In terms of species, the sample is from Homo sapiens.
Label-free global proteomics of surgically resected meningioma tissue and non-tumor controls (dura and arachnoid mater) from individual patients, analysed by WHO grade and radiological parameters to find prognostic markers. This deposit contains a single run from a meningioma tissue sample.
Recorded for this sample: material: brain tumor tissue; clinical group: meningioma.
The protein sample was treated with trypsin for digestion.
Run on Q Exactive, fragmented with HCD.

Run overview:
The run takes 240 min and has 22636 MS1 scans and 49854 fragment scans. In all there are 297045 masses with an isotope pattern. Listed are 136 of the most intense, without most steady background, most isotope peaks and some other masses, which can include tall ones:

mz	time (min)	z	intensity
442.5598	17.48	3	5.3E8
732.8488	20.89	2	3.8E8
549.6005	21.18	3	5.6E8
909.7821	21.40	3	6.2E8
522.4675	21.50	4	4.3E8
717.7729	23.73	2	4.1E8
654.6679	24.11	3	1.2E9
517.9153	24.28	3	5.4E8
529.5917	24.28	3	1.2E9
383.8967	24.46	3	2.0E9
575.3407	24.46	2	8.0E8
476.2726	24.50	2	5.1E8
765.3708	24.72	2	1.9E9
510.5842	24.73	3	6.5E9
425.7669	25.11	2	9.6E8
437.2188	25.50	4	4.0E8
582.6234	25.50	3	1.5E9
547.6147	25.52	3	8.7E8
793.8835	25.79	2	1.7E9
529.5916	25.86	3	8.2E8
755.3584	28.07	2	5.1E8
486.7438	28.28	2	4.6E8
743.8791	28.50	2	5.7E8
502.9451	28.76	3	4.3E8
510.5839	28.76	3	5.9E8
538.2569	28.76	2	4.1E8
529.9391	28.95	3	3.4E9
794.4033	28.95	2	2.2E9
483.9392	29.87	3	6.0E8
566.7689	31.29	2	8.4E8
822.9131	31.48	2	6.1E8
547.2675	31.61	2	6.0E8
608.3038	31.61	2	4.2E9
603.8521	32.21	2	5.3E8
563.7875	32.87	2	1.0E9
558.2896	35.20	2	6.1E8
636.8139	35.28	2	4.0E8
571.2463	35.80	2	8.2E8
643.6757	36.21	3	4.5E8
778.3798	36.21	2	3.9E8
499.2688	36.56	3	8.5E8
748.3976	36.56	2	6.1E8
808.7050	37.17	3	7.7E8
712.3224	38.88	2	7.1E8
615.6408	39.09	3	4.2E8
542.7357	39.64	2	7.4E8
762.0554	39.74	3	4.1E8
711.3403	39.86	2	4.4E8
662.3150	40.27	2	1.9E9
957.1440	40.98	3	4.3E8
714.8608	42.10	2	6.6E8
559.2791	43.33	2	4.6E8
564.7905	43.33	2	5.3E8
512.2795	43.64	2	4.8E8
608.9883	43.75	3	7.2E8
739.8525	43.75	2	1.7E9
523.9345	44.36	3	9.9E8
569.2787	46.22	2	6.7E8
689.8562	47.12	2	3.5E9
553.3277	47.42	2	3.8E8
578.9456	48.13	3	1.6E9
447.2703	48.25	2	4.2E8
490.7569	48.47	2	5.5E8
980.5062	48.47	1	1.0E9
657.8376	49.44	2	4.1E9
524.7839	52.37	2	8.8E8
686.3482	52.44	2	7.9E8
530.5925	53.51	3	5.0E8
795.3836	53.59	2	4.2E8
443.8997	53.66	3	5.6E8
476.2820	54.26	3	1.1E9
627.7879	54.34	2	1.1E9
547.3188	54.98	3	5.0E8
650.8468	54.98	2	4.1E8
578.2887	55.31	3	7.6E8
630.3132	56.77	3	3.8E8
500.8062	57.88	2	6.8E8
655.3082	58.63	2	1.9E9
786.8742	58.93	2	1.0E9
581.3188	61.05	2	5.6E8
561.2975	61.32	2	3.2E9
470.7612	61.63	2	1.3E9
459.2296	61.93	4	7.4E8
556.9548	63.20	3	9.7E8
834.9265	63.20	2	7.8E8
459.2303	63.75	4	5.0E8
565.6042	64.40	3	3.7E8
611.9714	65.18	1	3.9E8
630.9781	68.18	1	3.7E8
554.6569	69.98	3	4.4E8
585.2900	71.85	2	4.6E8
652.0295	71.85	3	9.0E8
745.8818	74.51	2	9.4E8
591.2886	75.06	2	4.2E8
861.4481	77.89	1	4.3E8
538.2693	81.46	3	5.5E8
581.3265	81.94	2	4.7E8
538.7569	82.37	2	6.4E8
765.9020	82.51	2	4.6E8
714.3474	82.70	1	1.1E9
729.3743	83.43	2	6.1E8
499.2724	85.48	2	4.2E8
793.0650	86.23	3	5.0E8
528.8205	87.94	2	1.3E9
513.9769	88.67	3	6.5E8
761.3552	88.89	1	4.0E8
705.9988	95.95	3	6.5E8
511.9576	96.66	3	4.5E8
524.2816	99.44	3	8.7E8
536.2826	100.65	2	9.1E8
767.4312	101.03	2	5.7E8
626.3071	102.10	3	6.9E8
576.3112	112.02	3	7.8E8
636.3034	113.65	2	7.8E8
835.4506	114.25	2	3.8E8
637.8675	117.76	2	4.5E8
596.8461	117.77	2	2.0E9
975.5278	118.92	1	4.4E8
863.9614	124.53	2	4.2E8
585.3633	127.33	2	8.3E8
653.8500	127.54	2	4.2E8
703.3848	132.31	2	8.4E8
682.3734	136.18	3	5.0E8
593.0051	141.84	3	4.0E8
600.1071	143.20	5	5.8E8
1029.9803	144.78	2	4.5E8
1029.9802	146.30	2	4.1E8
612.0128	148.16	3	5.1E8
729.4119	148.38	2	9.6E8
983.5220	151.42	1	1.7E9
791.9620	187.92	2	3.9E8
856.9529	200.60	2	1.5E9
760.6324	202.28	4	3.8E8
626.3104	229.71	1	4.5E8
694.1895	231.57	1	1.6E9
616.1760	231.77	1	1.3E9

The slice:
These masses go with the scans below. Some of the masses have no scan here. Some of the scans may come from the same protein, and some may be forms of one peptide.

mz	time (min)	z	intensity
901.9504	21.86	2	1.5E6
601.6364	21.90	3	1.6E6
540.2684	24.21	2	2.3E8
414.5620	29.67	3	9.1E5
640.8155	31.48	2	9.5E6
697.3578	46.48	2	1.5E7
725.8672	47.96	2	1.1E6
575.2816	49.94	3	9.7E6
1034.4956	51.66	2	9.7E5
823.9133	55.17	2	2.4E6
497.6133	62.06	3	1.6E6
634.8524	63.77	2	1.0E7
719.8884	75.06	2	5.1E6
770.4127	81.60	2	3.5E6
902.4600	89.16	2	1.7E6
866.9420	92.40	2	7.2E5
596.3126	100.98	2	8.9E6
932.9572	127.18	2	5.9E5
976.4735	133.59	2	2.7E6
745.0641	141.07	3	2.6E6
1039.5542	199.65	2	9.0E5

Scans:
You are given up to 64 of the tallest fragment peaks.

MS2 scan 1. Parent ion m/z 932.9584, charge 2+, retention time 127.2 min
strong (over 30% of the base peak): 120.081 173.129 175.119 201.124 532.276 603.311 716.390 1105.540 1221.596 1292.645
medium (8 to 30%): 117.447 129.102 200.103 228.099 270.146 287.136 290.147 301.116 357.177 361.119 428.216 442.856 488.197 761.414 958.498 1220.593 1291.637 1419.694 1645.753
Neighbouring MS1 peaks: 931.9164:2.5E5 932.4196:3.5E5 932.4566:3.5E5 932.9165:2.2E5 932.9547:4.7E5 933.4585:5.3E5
Peak labels:
y1	175.119
y2	290.147
y4	532.276
y5	603.311
y6	716.390
y8	958.498
y10	1220.593
y11	1291.637
y12	1419.694
b2	201.124
b3-H2O	270.146
b4-H2O	357.177
b5-H2O	428.216
a2	173.129
int(AQ)	200.103
int(SAQ)	287.136
imm F	120.081
y10 isotope	1221.596
Match: SLSSAQADFNQLAELDR (99%)
Source protein: Spectrin alpha chain, non-erythrocytic 1 (SPTAN1, Q13813)

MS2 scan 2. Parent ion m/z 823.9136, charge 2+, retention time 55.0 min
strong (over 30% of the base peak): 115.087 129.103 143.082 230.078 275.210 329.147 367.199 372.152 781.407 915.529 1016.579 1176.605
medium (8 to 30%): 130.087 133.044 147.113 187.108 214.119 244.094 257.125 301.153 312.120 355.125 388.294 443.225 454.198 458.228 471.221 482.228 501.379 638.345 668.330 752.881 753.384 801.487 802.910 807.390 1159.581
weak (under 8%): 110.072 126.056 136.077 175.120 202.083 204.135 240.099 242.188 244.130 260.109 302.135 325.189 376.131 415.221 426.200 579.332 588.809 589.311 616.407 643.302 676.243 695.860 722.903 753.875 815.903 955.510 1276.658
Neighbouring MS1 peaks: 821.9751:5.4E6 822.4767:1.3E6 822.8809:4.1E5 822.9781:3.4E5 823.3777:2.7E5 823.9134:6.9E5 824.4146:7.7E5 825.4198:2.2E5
Peak labels:
y1	147.113
y2	275.210
y3	388.294
y4	501.379
y5	616.407
y7	801.487
y8	915.529
y9	1016.579
y10	1176.605
y10(2+)	588.809
y11(2+)	638.345
y12(2+)	695.860
y13(2+)	752.881
b1	143.082
b2	257.125
b3	372.152
b4	471.221
y1-H2O	129.103
y1-NH3	130.087
y10-NH3	1159.581
b2-NH3	240.099
b3-NH3	355.125
b4-NH3	454.198
a1	115.087
a4	443.225
int(ND-CO)	202.083
int(ND)	230.078
int(IK)	242.188
int(QD)	244.094
int(VC(cam))	260.109
int(NDV)	329.147
int(C(cam)TN)	376.131
imm C(cam)	133.044
y10(2+) isotope	589.311
y13(2+) isotope	753.384
Match: (carb)-VNDVC(cam)TNGQDLIKK (85%)
Source protein: Spectrin alpha chain, non-erythrocytic 1 (SPTAN1, Q13813)

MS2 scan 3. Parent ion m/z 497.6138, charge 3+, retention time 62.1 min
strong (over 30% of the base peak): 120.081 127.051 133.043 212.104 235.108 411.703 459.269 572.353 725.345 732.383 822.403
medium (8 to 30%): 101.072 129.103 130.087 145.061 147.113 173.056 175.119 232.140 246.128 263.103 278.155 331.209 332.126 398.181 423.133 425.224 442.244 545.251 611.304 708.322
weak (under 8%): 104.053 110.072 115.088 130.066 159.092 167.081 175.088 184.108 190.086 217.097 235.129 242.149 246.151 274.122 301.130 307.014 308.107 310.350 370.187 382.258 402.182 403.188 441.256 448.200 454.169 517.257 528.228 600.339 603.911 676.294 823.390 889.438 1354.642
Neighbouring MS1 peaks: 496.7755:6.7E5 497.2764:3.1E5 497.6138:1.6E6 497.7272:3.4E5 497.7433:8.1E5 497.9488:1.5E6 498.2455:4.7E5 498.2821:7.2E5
Peak labels: no ion series assigned
Match: not identified

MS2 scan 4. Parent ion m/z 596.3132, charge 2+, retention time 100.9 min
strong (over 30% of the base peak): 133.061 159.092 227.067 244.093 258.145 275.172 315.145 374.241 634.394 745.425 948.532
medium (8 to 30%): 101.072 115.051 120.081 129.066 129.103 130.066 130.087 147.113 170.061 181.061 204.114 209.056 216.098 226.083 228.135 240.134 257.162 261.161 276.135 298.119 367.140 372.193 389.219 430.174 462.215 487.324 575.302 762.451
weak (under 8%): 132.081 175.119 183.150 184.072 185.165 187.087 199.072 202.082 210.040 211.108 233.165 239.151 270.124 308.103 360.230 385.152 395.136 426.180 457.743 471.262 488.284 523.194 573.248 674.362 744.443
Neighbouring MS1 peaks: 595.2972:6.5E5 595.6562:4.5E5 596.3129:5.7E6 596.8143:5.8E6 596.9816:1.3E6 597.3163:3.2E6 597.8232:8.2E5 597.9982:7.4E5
Peak labels:
y1	147.113
y2	275.172
y3	374.241
y4	487.324
y5	634.394
y6	762.451
y7	948.532
b2	244.093
b3	430.174
y1-H2O	129.103
y1-NH3	130.087
y2-H2O	257.162
y2-NH3	258.145
y6-NH3	745.425
b2-H2O	226.083
b2-NH3	227.067
a2	216.098
int(VQ)	228.135
int(FL-CO)	233.165
int(FL)	261.161
int(QF)	276.135
int(QW)	315.145
int(FLV)	360.230
int(QFL)	389.219
int(WQF)	462.215
int(WQFL)	575.302
imm Q	101.072
imm F	120.081
imm W	159.092
Match: DQWQFLVQK (99%)
Source protein: Spectrin alpha chain, non-erythrocytic 1 (SPTAN1, Q13813)

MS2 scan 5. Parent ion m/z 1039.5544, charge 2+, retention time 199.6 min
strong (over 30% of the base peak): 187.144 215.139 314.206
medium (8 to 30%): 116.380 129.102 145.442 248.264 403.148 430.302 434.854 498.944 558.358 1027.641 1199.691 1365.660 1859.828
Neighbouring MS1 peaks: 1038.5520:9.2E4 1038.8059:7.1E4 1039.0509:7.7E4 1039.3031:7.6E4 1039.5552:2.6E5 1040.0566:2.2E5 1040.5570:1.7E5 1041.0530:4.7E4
Peak labels:
y4	430.302
y5	558.358
y10	1027.641
y12	1199.691
b2	215.139
b3	314.206
y1-H2O	129.102
a2	187.144
Match: TLVASEDYGDTLAAIQGLLK (90%)
Source protein: Spectrin alpha chain, non-erythrocytic 1 (SPTAN1, Q13813)

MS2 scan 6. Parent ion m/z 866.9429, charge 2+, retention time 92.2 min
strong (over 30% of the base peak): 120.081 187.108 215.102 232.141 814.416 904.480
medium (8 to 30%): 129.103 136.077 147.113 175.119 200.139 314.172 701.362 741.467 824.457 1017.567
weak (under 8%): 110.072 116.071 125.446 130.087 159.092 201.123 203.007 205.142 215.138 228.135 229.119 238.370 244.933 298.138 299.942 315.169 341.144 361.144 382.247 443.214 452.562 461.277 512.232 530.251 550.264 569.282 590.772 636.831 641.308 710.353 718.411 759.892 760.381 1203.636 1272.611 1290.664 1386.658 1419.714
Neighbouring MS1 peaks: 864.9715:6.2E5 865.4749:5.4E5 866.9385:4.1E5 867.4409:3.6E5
Peak labels:
y1	147.113
y4	461.277
y6	718.411
y8	904.480
y9	1017.567
y10	1203.636
y11	1290.664
y12	1419.714
y12(2+)	710.353
y13(2+)	759.892
b2	215.102
b3	314.172
b4	443.214
b5	530.251
b11	1272.611
b12	1386.658
y1-H2O	129.103
y1-NH3	130.087
y11-H2O(2+)	636.831
y12-H2O(2+)	701.362
b5-H2O	512.232
a2	187.108
int(SL)	201.123
int(VE)	229.119
int(GEK)	315.169
imm W	159.092
Match: DVVESWIGEKENSLK (99%)
Source protein: Spectrin alpha chain, non-erythrocytic 1 (SPTAN1, Q13813)

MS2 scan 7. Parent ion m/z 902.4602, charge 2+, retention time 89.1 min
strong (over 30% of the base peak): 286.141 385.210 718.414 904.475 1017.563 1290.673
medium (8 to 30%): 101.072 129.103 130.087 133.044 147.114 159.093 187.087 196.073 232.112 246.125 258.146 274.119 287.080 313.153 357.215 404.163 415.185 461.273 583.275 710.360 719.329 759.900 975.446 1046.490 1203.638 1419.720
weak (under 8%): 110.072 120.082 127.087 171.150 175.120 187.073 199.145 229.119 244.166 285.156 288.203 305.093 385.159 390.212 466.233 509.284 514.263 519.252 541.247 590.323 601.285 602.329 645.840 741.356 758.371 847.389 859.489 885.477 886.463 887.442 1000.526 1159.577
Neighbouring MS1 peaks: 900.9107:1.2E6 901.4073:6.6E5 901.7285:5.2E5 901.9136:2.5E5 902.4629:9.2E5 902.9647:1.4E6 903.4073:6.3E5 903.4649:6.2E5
Against scan 6, the neutral mass is about 71.03 Da heavier. Recurring here: that scan's y6, y8, y9, y10, y11, y12, y12(2+) and y13(2+). Shifted by that mass: scan 6's b2 to 286.141 (b3 here), b3 to 385.210 (b4 here), b5 to 601.285 (b6 here).
Peak labels:
y1	147.114
y4	461.273
y5	590.323
y6	718.414
y8	904.475
y9	1017.563
y9(2+)	509.284
y10	1203.638
y10(2+)	602.329
y11	1290.673
y11(2+)	645.840
y12	1419.720
y12(2+)	710.360
y13(2+)	759.900
b2	187.073
b3	286.141
b4	385.210
b6	601.285
y1-H2O	129.103
y1-NH3	130.087
y8-H2O	886.463
y8-NH3	887.442
y9-NH3	1000.526
b6-H2O	583.275
a3	258.146
a4	357.215
int(VV-CO)	171.150
int(VV)	199.145
int(VE)	229.119
int(SW-CO)	246.125
int(SW)	274.119
imm W	159.093
Match: ADVVESWIGEKENSLK (99%)
Source protein: Spectrin alpha chain, non-erythrocytic 1 (SPTAN1, Q13813)

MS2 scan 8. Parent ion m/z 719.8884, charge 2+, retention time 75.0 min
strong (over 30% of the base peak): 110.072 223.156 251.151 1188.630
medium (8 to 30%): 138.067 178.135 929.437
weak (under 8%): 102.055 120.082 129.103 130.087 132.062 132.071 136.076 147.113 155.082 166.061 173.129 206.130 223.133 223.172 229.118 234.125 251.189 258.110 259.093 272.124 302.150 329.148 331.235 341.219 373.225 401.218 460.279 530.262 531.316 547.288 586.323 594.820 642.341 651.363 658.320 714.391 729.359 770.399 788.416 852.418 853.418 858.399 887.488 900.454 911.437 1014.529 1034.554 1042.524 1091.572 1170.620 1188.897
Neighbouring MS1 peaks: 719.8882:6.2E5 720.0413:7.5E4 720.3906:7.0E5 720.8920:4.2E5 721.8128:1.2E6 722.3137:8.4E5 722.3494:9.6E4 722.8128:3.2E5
Peak labels:
y1	147.113
y3	331.235
y4	460.279
y5	531.316
y7	788.416
y8	887.488
y9	1034.554
y10	1091.572
y11	1188.630
y11(2+)	594.820
b2	251.151
b6	651.363
y1-H2O	129.103
y1-NH3	130.087
y6-NH3	642.341
y7-H2O	770.399
y11-H2O	1170.620
a2	223.156
int(PG)	155.082
int(VE)	229.118
int(EQ)	258.110
int(AEA)	272.124
int(PGF)	302.150
int(EQA)	329.148
int(PGFV)	401.218
int(PGFVE)	530.262
int(PGFVEQ)	658.320
imm E	102.055
imm H	110.072
imm F	120.082
Match: HLPGFVEQAEALK (99%)
Source protein: Peroxiredoxin-5, mitochondrial (PRDX5, P30044)

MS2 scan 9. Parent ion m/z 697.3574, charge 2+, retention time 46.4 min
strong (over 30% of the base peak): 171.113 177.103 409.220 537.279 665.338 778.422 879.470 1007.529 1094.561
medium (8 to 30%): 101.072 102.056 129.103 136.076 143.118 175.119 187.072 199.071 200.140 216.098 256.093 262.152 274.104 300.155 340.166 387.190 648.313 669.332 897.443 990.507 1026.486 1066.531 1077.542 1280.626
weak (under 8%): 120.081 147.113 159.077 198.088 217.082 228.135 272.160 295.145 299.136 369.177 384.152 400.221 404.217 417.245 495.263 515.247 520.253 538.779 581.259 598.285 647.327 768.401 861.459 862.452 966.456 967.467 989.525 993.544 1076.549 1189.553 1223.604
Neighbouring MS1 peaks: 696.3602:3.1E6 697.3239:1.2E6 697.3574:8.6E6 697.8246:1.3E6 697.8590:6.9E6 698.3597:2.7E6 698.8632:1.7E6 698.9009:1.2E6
Peak labels:
y1	175.119
y2	262.152
y3	409.220
y4	537.279
y5	665.338
y6	778.422
y7	879.470
y8	1007.529
y9	1094.561
y10	1223.604
y11	1280.626
b2	171.113
b3	300.155
b4	387.190
b5	515.247
y4-NH3	520.253
y5-H2O	647.327
y5-NH3	648.313
y7-H2O	861.459
y7-NH3	862.452
y8-H2O	989.525
y8-NH3	990.507
y8-H2O(2+)	495.263
y9-H2O	1076.549
y9-NH3	1077.542
y9-H2O(2+)	538.779
b4-H2O	369.177
b6-H2O	598.285
a2	143.118
a3	272.160
int(GE-CO)	159.077
int(GE)	187.072
int(SQ-H2O)	198.088
int(ES-H2O)	199.071
int(SQ)	216.098
int(ES)	217.082
int(GES-H2O)	256.093
int(GES)	274.104
imm Q	101.072
imm E	102.056
imm F	120.081
Match: LGESQTLQQFSR (99%)
Source protein: Spectrin alpha chain, non-erythrocytic 1 (SPTAN1, Q13813)

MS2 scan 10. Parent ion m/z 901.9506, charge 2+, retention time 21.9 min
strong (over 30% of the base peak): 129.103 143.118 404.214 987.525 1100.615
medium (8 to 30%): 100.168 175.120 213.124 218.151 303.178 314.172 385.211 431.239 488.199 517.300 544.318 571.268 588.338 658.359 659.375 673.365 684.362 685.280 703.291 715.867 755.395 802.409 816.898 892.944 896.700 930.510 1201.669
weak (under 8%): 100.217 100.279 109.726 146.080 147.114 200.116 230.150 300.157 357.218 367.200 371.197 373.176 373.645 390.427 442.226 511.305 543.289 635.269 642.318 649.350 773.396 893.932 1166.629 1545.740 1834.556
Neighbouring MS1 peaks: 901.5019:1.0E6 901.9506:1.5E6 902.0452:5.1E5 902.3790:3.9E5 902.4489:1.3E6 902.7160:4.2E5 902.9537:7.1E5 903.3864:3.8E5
Peak labels:
y1	175.120
y2	303.178
y3	431.239
y4	544.318
y5	673.365
y6	802.409
y7	930.510
y8	987.525
y9	1100.615
y10	1201.669
y11(2+)	658.359
y12(2+)	715.867
y13	1545.740
y14(2+)	816.898
b3	373.176
b4	488.199
b6	703.291
y11-H2O(2+)	649.350
b6-H2O	685.280
a1	143.118
a2	230.150
precursor-H2O(2+)	892.944
int(EIQ)	371.197
Match: (cam)-LSDDNTIGKEEIQQR (90%)
Source protein: Spectrin alpha chain, non-erythrocytic 1 (SPTAN1, Q13813)

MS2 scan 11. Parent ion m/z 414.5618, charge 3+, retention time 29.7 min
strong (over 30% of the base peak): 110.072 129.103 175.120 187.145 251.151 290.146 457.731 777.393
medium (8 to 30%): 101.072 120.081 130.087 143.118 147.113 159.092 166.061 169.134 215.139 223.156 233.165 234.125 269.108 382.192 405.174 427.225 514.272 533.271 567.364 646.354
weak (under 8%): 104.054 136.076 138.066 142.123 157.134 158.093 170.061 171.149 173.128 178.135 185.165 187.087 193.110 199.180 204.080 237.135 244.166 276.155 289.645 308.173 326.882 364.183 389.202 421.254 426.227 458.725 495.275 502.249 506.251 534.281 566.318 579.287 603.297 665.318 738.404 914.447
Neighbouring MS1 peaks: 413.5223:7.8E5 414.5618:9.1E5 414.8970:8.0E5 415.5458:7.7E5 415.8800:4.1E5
Peak labels:
y1	175.120
y2	290.146
y3	405.174
y4	533.271
y5	646.354
y6	777.393
y6(2+)	389.202
y7	914.447
y7(2+)	457.731
y8(2+)	514.272
b2	215.139
b9(2+)	534.281
y1-NH3	158.093
a2	187.145
int(LH-CO)	223.156
int(LH)	251.151
int(HM)	269.108
int(LHM)	382.192
int(LLHM)	495.275
imm M	104.054
imm H	110.072
Match: TLLHMLKDDR (99%)
Source protein: Small COPII coat GTPase SAR1A (SAR1A, Q9NR31) (or a close relative)

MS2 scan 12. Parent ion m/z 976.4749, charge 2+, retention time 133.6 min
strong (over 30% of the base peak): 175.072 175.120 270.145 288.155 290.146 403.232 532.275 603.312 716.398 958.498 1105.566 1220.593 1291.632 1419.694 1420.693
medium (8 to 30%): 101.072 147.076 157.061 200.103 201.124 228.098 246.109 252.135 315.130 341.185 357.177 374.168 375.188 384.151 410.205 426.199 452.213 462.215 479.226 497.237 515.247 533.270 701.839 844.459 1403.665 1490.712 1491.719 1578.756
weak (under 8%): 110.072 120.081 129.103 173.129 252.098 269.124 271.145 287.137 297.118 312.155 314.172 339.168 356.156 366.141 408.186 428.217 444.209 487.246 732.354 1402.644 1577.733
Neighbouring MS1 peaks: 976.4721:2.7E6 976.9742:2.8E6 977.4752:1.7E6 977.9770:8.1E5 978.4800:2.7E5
Against scan 1, the neutral mass is about 87.03 Da heavier. Shared peaks include scan 1's y2, y4, y5, y6, y8, y10, y11 and y12. Moved by the same mass: scan 1's b2 to 288.155 (b3 here).
Peak labels:
y1	175.120
y2	290.146
y3	403.232
y4	532.275
y5	603.312
y6	716.398
y7	844.459
y8	958.498
y9	1105.566
y10	1220.593
y11	1291.632
y12	1419.694
y13	1490.712
b2	175.072
b3	288.155
b4	375.188
b5	462.215
b8	732.354
y12-NH3(2+)	701.839
b2-H2O	157.061
b3-H2O	270.145
b4-H2O	357.177
b5-H2O	444.209
b6-H2O	515.247
a2	147.076
int(SL-CO)	173.129
int(AQ)	200.103
int(SL)	201.124
int(SSA-H2O)	228.098
int(SSA)	246.109
int(SAQ-H2O)	269.124
int(SAQ)	287.137
int(LAE)	314.172
int(QAD)	315.130
int(SSAQ)	374.168
imm Q	101.072
imm F	120.081
y12 isotope	1420.693
y13 isotope	1491.719
Match: SSLSSAQADFNQLAELDR (99%)
Source protein: Spectrin alpha chain, non-erythrocytic 1 (SPTAN1, Q13813)

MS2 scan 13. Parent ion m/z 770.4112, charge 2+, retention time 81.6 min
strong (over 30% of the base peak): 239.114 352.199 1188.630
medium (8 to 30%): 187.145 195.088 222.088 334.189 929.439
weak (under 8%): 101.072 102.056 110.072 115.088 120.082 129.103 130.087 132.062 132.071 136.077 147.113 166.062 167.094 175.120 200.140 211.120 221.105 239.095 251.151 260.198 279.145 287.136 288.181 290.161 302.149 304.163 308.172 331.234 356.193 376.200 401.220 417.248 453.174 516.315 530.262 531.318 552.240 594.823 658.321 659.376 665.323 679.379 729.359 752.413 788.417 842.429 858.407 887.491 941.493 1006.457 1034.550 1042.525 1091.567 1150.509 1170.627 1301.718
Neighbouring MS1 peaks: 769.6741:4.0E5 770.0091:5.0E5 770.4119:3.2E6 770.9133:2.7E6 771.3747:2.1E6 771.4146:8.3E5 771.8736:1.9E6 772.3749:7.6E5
Against scan 8, the neutral mass is about 101.05 Da heavier. The peaks in common include scan 8's y3, y5, y7, y8, y9, y10, y11 and y11(2+). Shifted by that mass: scan 8's b2 to 352.199 (b3 here), b6 to 752.413 (b7 here).
Peak labels:
y1	147.113
y2	260.198
y3	331.234
y5	531.318
y6	659.376
y7	788.417
y8	887.491
y9	1034.550
y10	1091.567
y11	1188.630
y11(2+)	594.823
y12	1301.718
b2	239.114
b3	352.199
b7	752.413
y1-H2O	129.103
y1-NH3	130.087
y11-H2O	1170.627
b2-H2O	221.105
b3-H2O	334.189
a2	211.120
int(HL)	251.151
int(PGF)	302.149
int(PGFV)	401.220
int(PGFVE)	530.262
int(PGFVEQ)	658.321
imm Q	101.072
imm E	102.056
imm H	110.072
imm F	120.082
Match: THLPGFVEQAEALK (99%)
Source protein: Peroxiredoxin-5, mitochondrial (PRDX5, P30044)

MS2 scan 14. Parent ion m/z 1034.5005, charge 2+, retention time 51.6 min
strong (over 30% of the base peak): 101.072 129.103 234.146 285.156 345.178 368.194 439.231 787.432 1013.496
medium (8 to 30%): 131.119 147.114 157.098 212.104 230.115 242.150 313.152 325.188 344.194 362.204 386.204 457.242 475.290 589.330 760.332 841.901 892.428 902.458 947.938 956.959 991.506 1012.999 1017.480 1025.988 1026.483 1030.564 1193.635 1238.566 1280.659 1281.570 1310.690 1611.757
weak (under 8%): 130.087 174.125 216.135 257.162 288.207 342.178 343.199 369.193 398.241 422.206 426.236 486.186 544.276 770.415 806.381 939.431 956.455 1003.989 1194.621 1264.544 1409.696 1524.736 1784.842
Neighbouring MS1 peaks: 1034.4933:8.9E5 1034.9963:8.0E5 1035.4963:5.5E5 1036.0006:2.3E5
Peak labels:
y1	147.114
y2	234.146
y3	362.204
y4	475.290
y5	589.330
y7	787.432
y8	902.458
y9	1030.564
y11	1280.659
y12	1409.696
y13	1524.736
y14	1611.757
y14(2+)	806.381
y15(2+)	841.901
y16(2+)	892.428
y17(2+)	956.455
b1	157.098
b2	285.156
b3	386.204
b4	457.242
b5	544.276
b11	1281.570
y1-NH3	130.087
y2-H2O	216.135
y3-H2O	344.194
y3-NH3	345.178
y7-NH3	770.415
y17-NH3(2+)	947.938
b3-H2O	368.194
b4-H2O	439.231
b11-NH3	1264.544
a1	129.103
a2	257.162
precursor-NH3(2+)	1025.988
int(QT-H2O)	212.104
int(QT)	230.115
int(IQ)	242.150
int(PTN)	313.152
int(PTNI)	426.236
imm Q	101.072
y17(2+) isotope	956.959
precursor-NH3(2+) isotope	1026.483
Match: (carb)-LQTASDESYKDPTNIQSK (90%)
Source protein: Spectrin alpha chain, non-erythrocytic 1 (SPTAN1, Q13813)

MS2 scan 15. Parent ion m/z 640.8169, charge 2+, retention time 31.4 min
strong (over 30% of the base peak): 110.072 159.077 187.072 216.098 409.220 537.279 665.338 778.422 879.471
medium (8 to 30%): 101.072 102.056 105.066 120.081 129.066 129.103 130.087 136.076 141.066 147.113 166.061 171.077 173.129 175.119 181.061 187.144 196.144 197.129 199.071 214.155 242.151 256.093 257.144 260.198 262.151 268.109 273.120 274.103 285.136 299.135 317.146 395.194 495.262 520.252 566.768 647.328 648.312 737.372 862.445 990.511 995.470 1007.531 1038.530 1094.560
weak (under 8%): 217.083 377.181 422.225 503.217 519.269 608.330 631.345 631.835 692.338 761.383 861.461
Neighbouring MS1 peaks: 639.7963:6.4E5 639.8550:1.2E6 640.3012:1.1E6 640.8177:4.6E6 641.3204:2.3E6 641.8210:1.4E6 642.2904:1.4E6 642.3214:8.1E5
Against scan 9, the neutral mass is about 113.08 Da lighter. Shared peaks include that scan's y2, y3, y4, y5, y6, y7, y8 and y9. Shifted by that mass: that scan's b3 to 187.072 (b2 here), b4 to 274.103 (b3 here).
Peak labels:
y1	175.119
y2	262.151
y3	409.220
y4	537.279
y5	665.338
y6	778.422
y7	879.471
y8	1007.531
y9	1094.560
b2	187.072
b3	274.103
y4-H2O	519.269
y4-NH3	520.252
y5-H2O	647.328
y5-NH3	648.312
y7-H2O	861.461
y7-NH3	862.445
y8-NH3	990.511
y8-H2O(2+)	495.262
b3-H2O	256.093
a2	159.077
int(ES-H2O)	199.071
int(LQ-CO)	214.155
int(SQ)	216.098
int(ES)	217.083
int(LQ)	242.151
int(SQT-H2O)	299.135
int(SQT)	317.146
imm Q	101.072
imm E	102.056
imm F	120.081
Match: GESQTLQQFSR (99%)
Source protein: Spectrin alpha chain, non-erythrocytic 1 (SPTAN1, Q13813)

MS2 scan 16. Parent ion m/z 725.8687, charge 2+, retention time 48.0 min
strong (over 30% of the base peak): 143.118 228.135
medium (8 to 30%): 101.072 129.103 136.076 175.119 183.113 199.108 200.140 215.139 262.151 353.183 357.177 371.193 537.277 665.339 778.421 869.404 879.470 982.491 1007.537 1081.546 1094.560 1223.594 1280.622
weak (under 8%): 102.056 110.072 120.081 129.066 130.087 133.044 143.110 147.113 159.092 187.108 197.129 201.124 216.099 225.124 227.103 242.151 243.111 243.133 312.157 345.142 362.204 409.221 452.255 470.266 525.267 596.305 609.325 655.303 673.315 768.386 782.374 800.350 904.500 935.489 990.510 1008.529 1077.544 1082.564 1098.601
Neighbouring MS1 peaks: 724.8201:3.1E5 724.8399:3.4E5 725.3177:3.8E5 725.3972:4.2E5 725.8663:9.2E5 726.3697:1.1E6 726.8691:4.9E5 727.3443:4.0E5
Compared with scan 9, this peptide measures about 57.02 Da heavier. Recurring here: that scan's y4, y5, y6, y7, y8, y9, y10 and y11. Shifted by that mass: that scan's b2 to 228.135, b3 to 357.177.
Peak labels:
y1	175.119
y2	262.151
y3	409.221
y4	537.277
y5	665.339
y6	778.421
y7	879.470
y8	1007.537
y9	1094.560
y10	1223.594
y11	1280.622
b2	228.135
b3	357.177
b6	673.315
y8-NH3	990.510
b6-H2O	655.303
b7-H2O	768.386
a1	143.118
a2	200.140
int(TL-H2O)	197.129
int(TL)	215.139
int(SQ)	216.099
int(LQ)	242.151
int(ESQ)	345.142
imm Q	101.072
imm E	102.056
imm F	120.081
Match: (cam)-LGESQTLQQFSR (85%)
Source protein: Spectrin alpha chain, non-erythrocytic 1 (SPTAN1, Q13813)

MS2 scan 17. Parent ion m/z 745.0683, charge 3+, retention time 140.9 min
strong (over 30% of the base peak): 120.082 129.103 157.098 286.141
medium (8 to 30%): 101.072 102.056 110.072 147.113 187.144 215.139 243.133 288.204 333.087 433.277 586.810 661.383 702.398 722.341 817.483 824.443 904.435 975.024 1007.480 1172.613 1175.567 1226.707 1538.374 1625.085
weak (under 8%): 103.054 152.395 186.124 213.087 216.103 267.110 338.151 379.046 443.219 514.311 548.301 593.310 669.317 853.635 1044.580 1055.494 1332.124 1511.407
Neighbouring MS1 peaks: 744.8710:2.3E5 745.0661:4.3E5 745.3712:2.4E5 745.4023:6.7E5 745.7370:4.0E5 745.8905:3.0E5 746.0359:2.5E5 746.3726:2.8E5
Peak labels:
y1	147.113
y4	433.277
y5	548.301
y6	661.383
y8	817.483
y12	1226.707
b1	157.098
b2	286.141
b9	1007.480
b11	1175.567
a1	129.103
int(GK)	186.124
int(EL-CO)	215.139
int(EL)	243.133
int(HE)	267.110
imm Q	101.072
imm E	102.056
imm H	110.072
Match: (carb)-LEAELAAHEPAIQGVLDTGKK (35%)
Source protein: Spectrin alpha chain, non-erythrocytic 1 (SPTAN1, Q13813), if the peptide is right

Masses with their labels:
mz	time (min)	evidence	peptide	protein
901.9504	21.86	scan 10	(cam)-LSDDNTIGKEEIQQR	SPTAN1
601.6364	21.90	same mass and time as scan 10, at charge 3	(cam)-LSDDNTIGKEEIQQR	SPTAN1
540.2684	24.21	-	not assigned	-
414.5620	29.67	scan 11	TLLHMLKDDR	SAR1A (or a close relative)
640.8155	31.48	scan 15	GESQTLQQFSR	SPTAN1
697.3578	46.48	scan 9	LGESQTLQQFSR	SPTAN1
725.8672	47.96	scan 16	(cam)-LGESQTLQQFSR	SPTAN1
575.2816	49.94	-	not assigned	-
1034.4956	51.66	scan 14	(carb)-LQTASDESYKDPTNIQSK	SPTAN1
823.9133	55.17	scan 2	(carb)-VNDVC(cam)TNGQDLIKK	SPTAN1
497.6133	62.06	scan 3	not assigned	-
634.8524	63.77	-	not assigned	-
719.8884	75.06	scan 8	HLPGFVEQAEALK	PRDX5
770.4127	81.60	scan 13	THLPGFVEQAEALK	PRDX5
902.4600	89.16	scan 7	ADVVESWIGEKENSLK	SPTAN1
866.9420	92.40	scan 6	DVVESWIGEKENSLK	SPTAN1
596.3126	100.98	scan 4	DQWQFLVQK	SPTAN1
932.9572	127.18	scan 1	SLSSAQADFNQLAELDR	SPTAN1
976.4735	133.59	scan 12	SSLSSAQADFNQLAELDR	SPTAN1
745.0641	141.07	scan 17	(carb)-LEAELAAHEPAIQGVLDTGKK (only a guess)	SPTAN1, if the peptide is right
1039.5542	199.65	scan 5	TLVASEDYGDTLAAIQGLLK	SPTAN1

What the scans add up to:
- Scans 1, 2, 4, 5, 6, 7, 9, 10, 12, 14, 15 and 16: 11 peptides of Spectrin alpha chain, non-erythrocytic 1 (SPTAN1, Q13813). These scans cover residues 1547-1558, 1571-1588, 1638-1646, 1830-1844, 1891-1910, 1926-1939, 1985-2000 and 2138-2155 of its 2472 residues. Scan 17 may belong here too.
- Scans 8 and 13: 2 peptides of Peroxiredoxin-5, mitochondrial (PRDX5, P30044). These scans cover residues 103-116 of its 214 residues.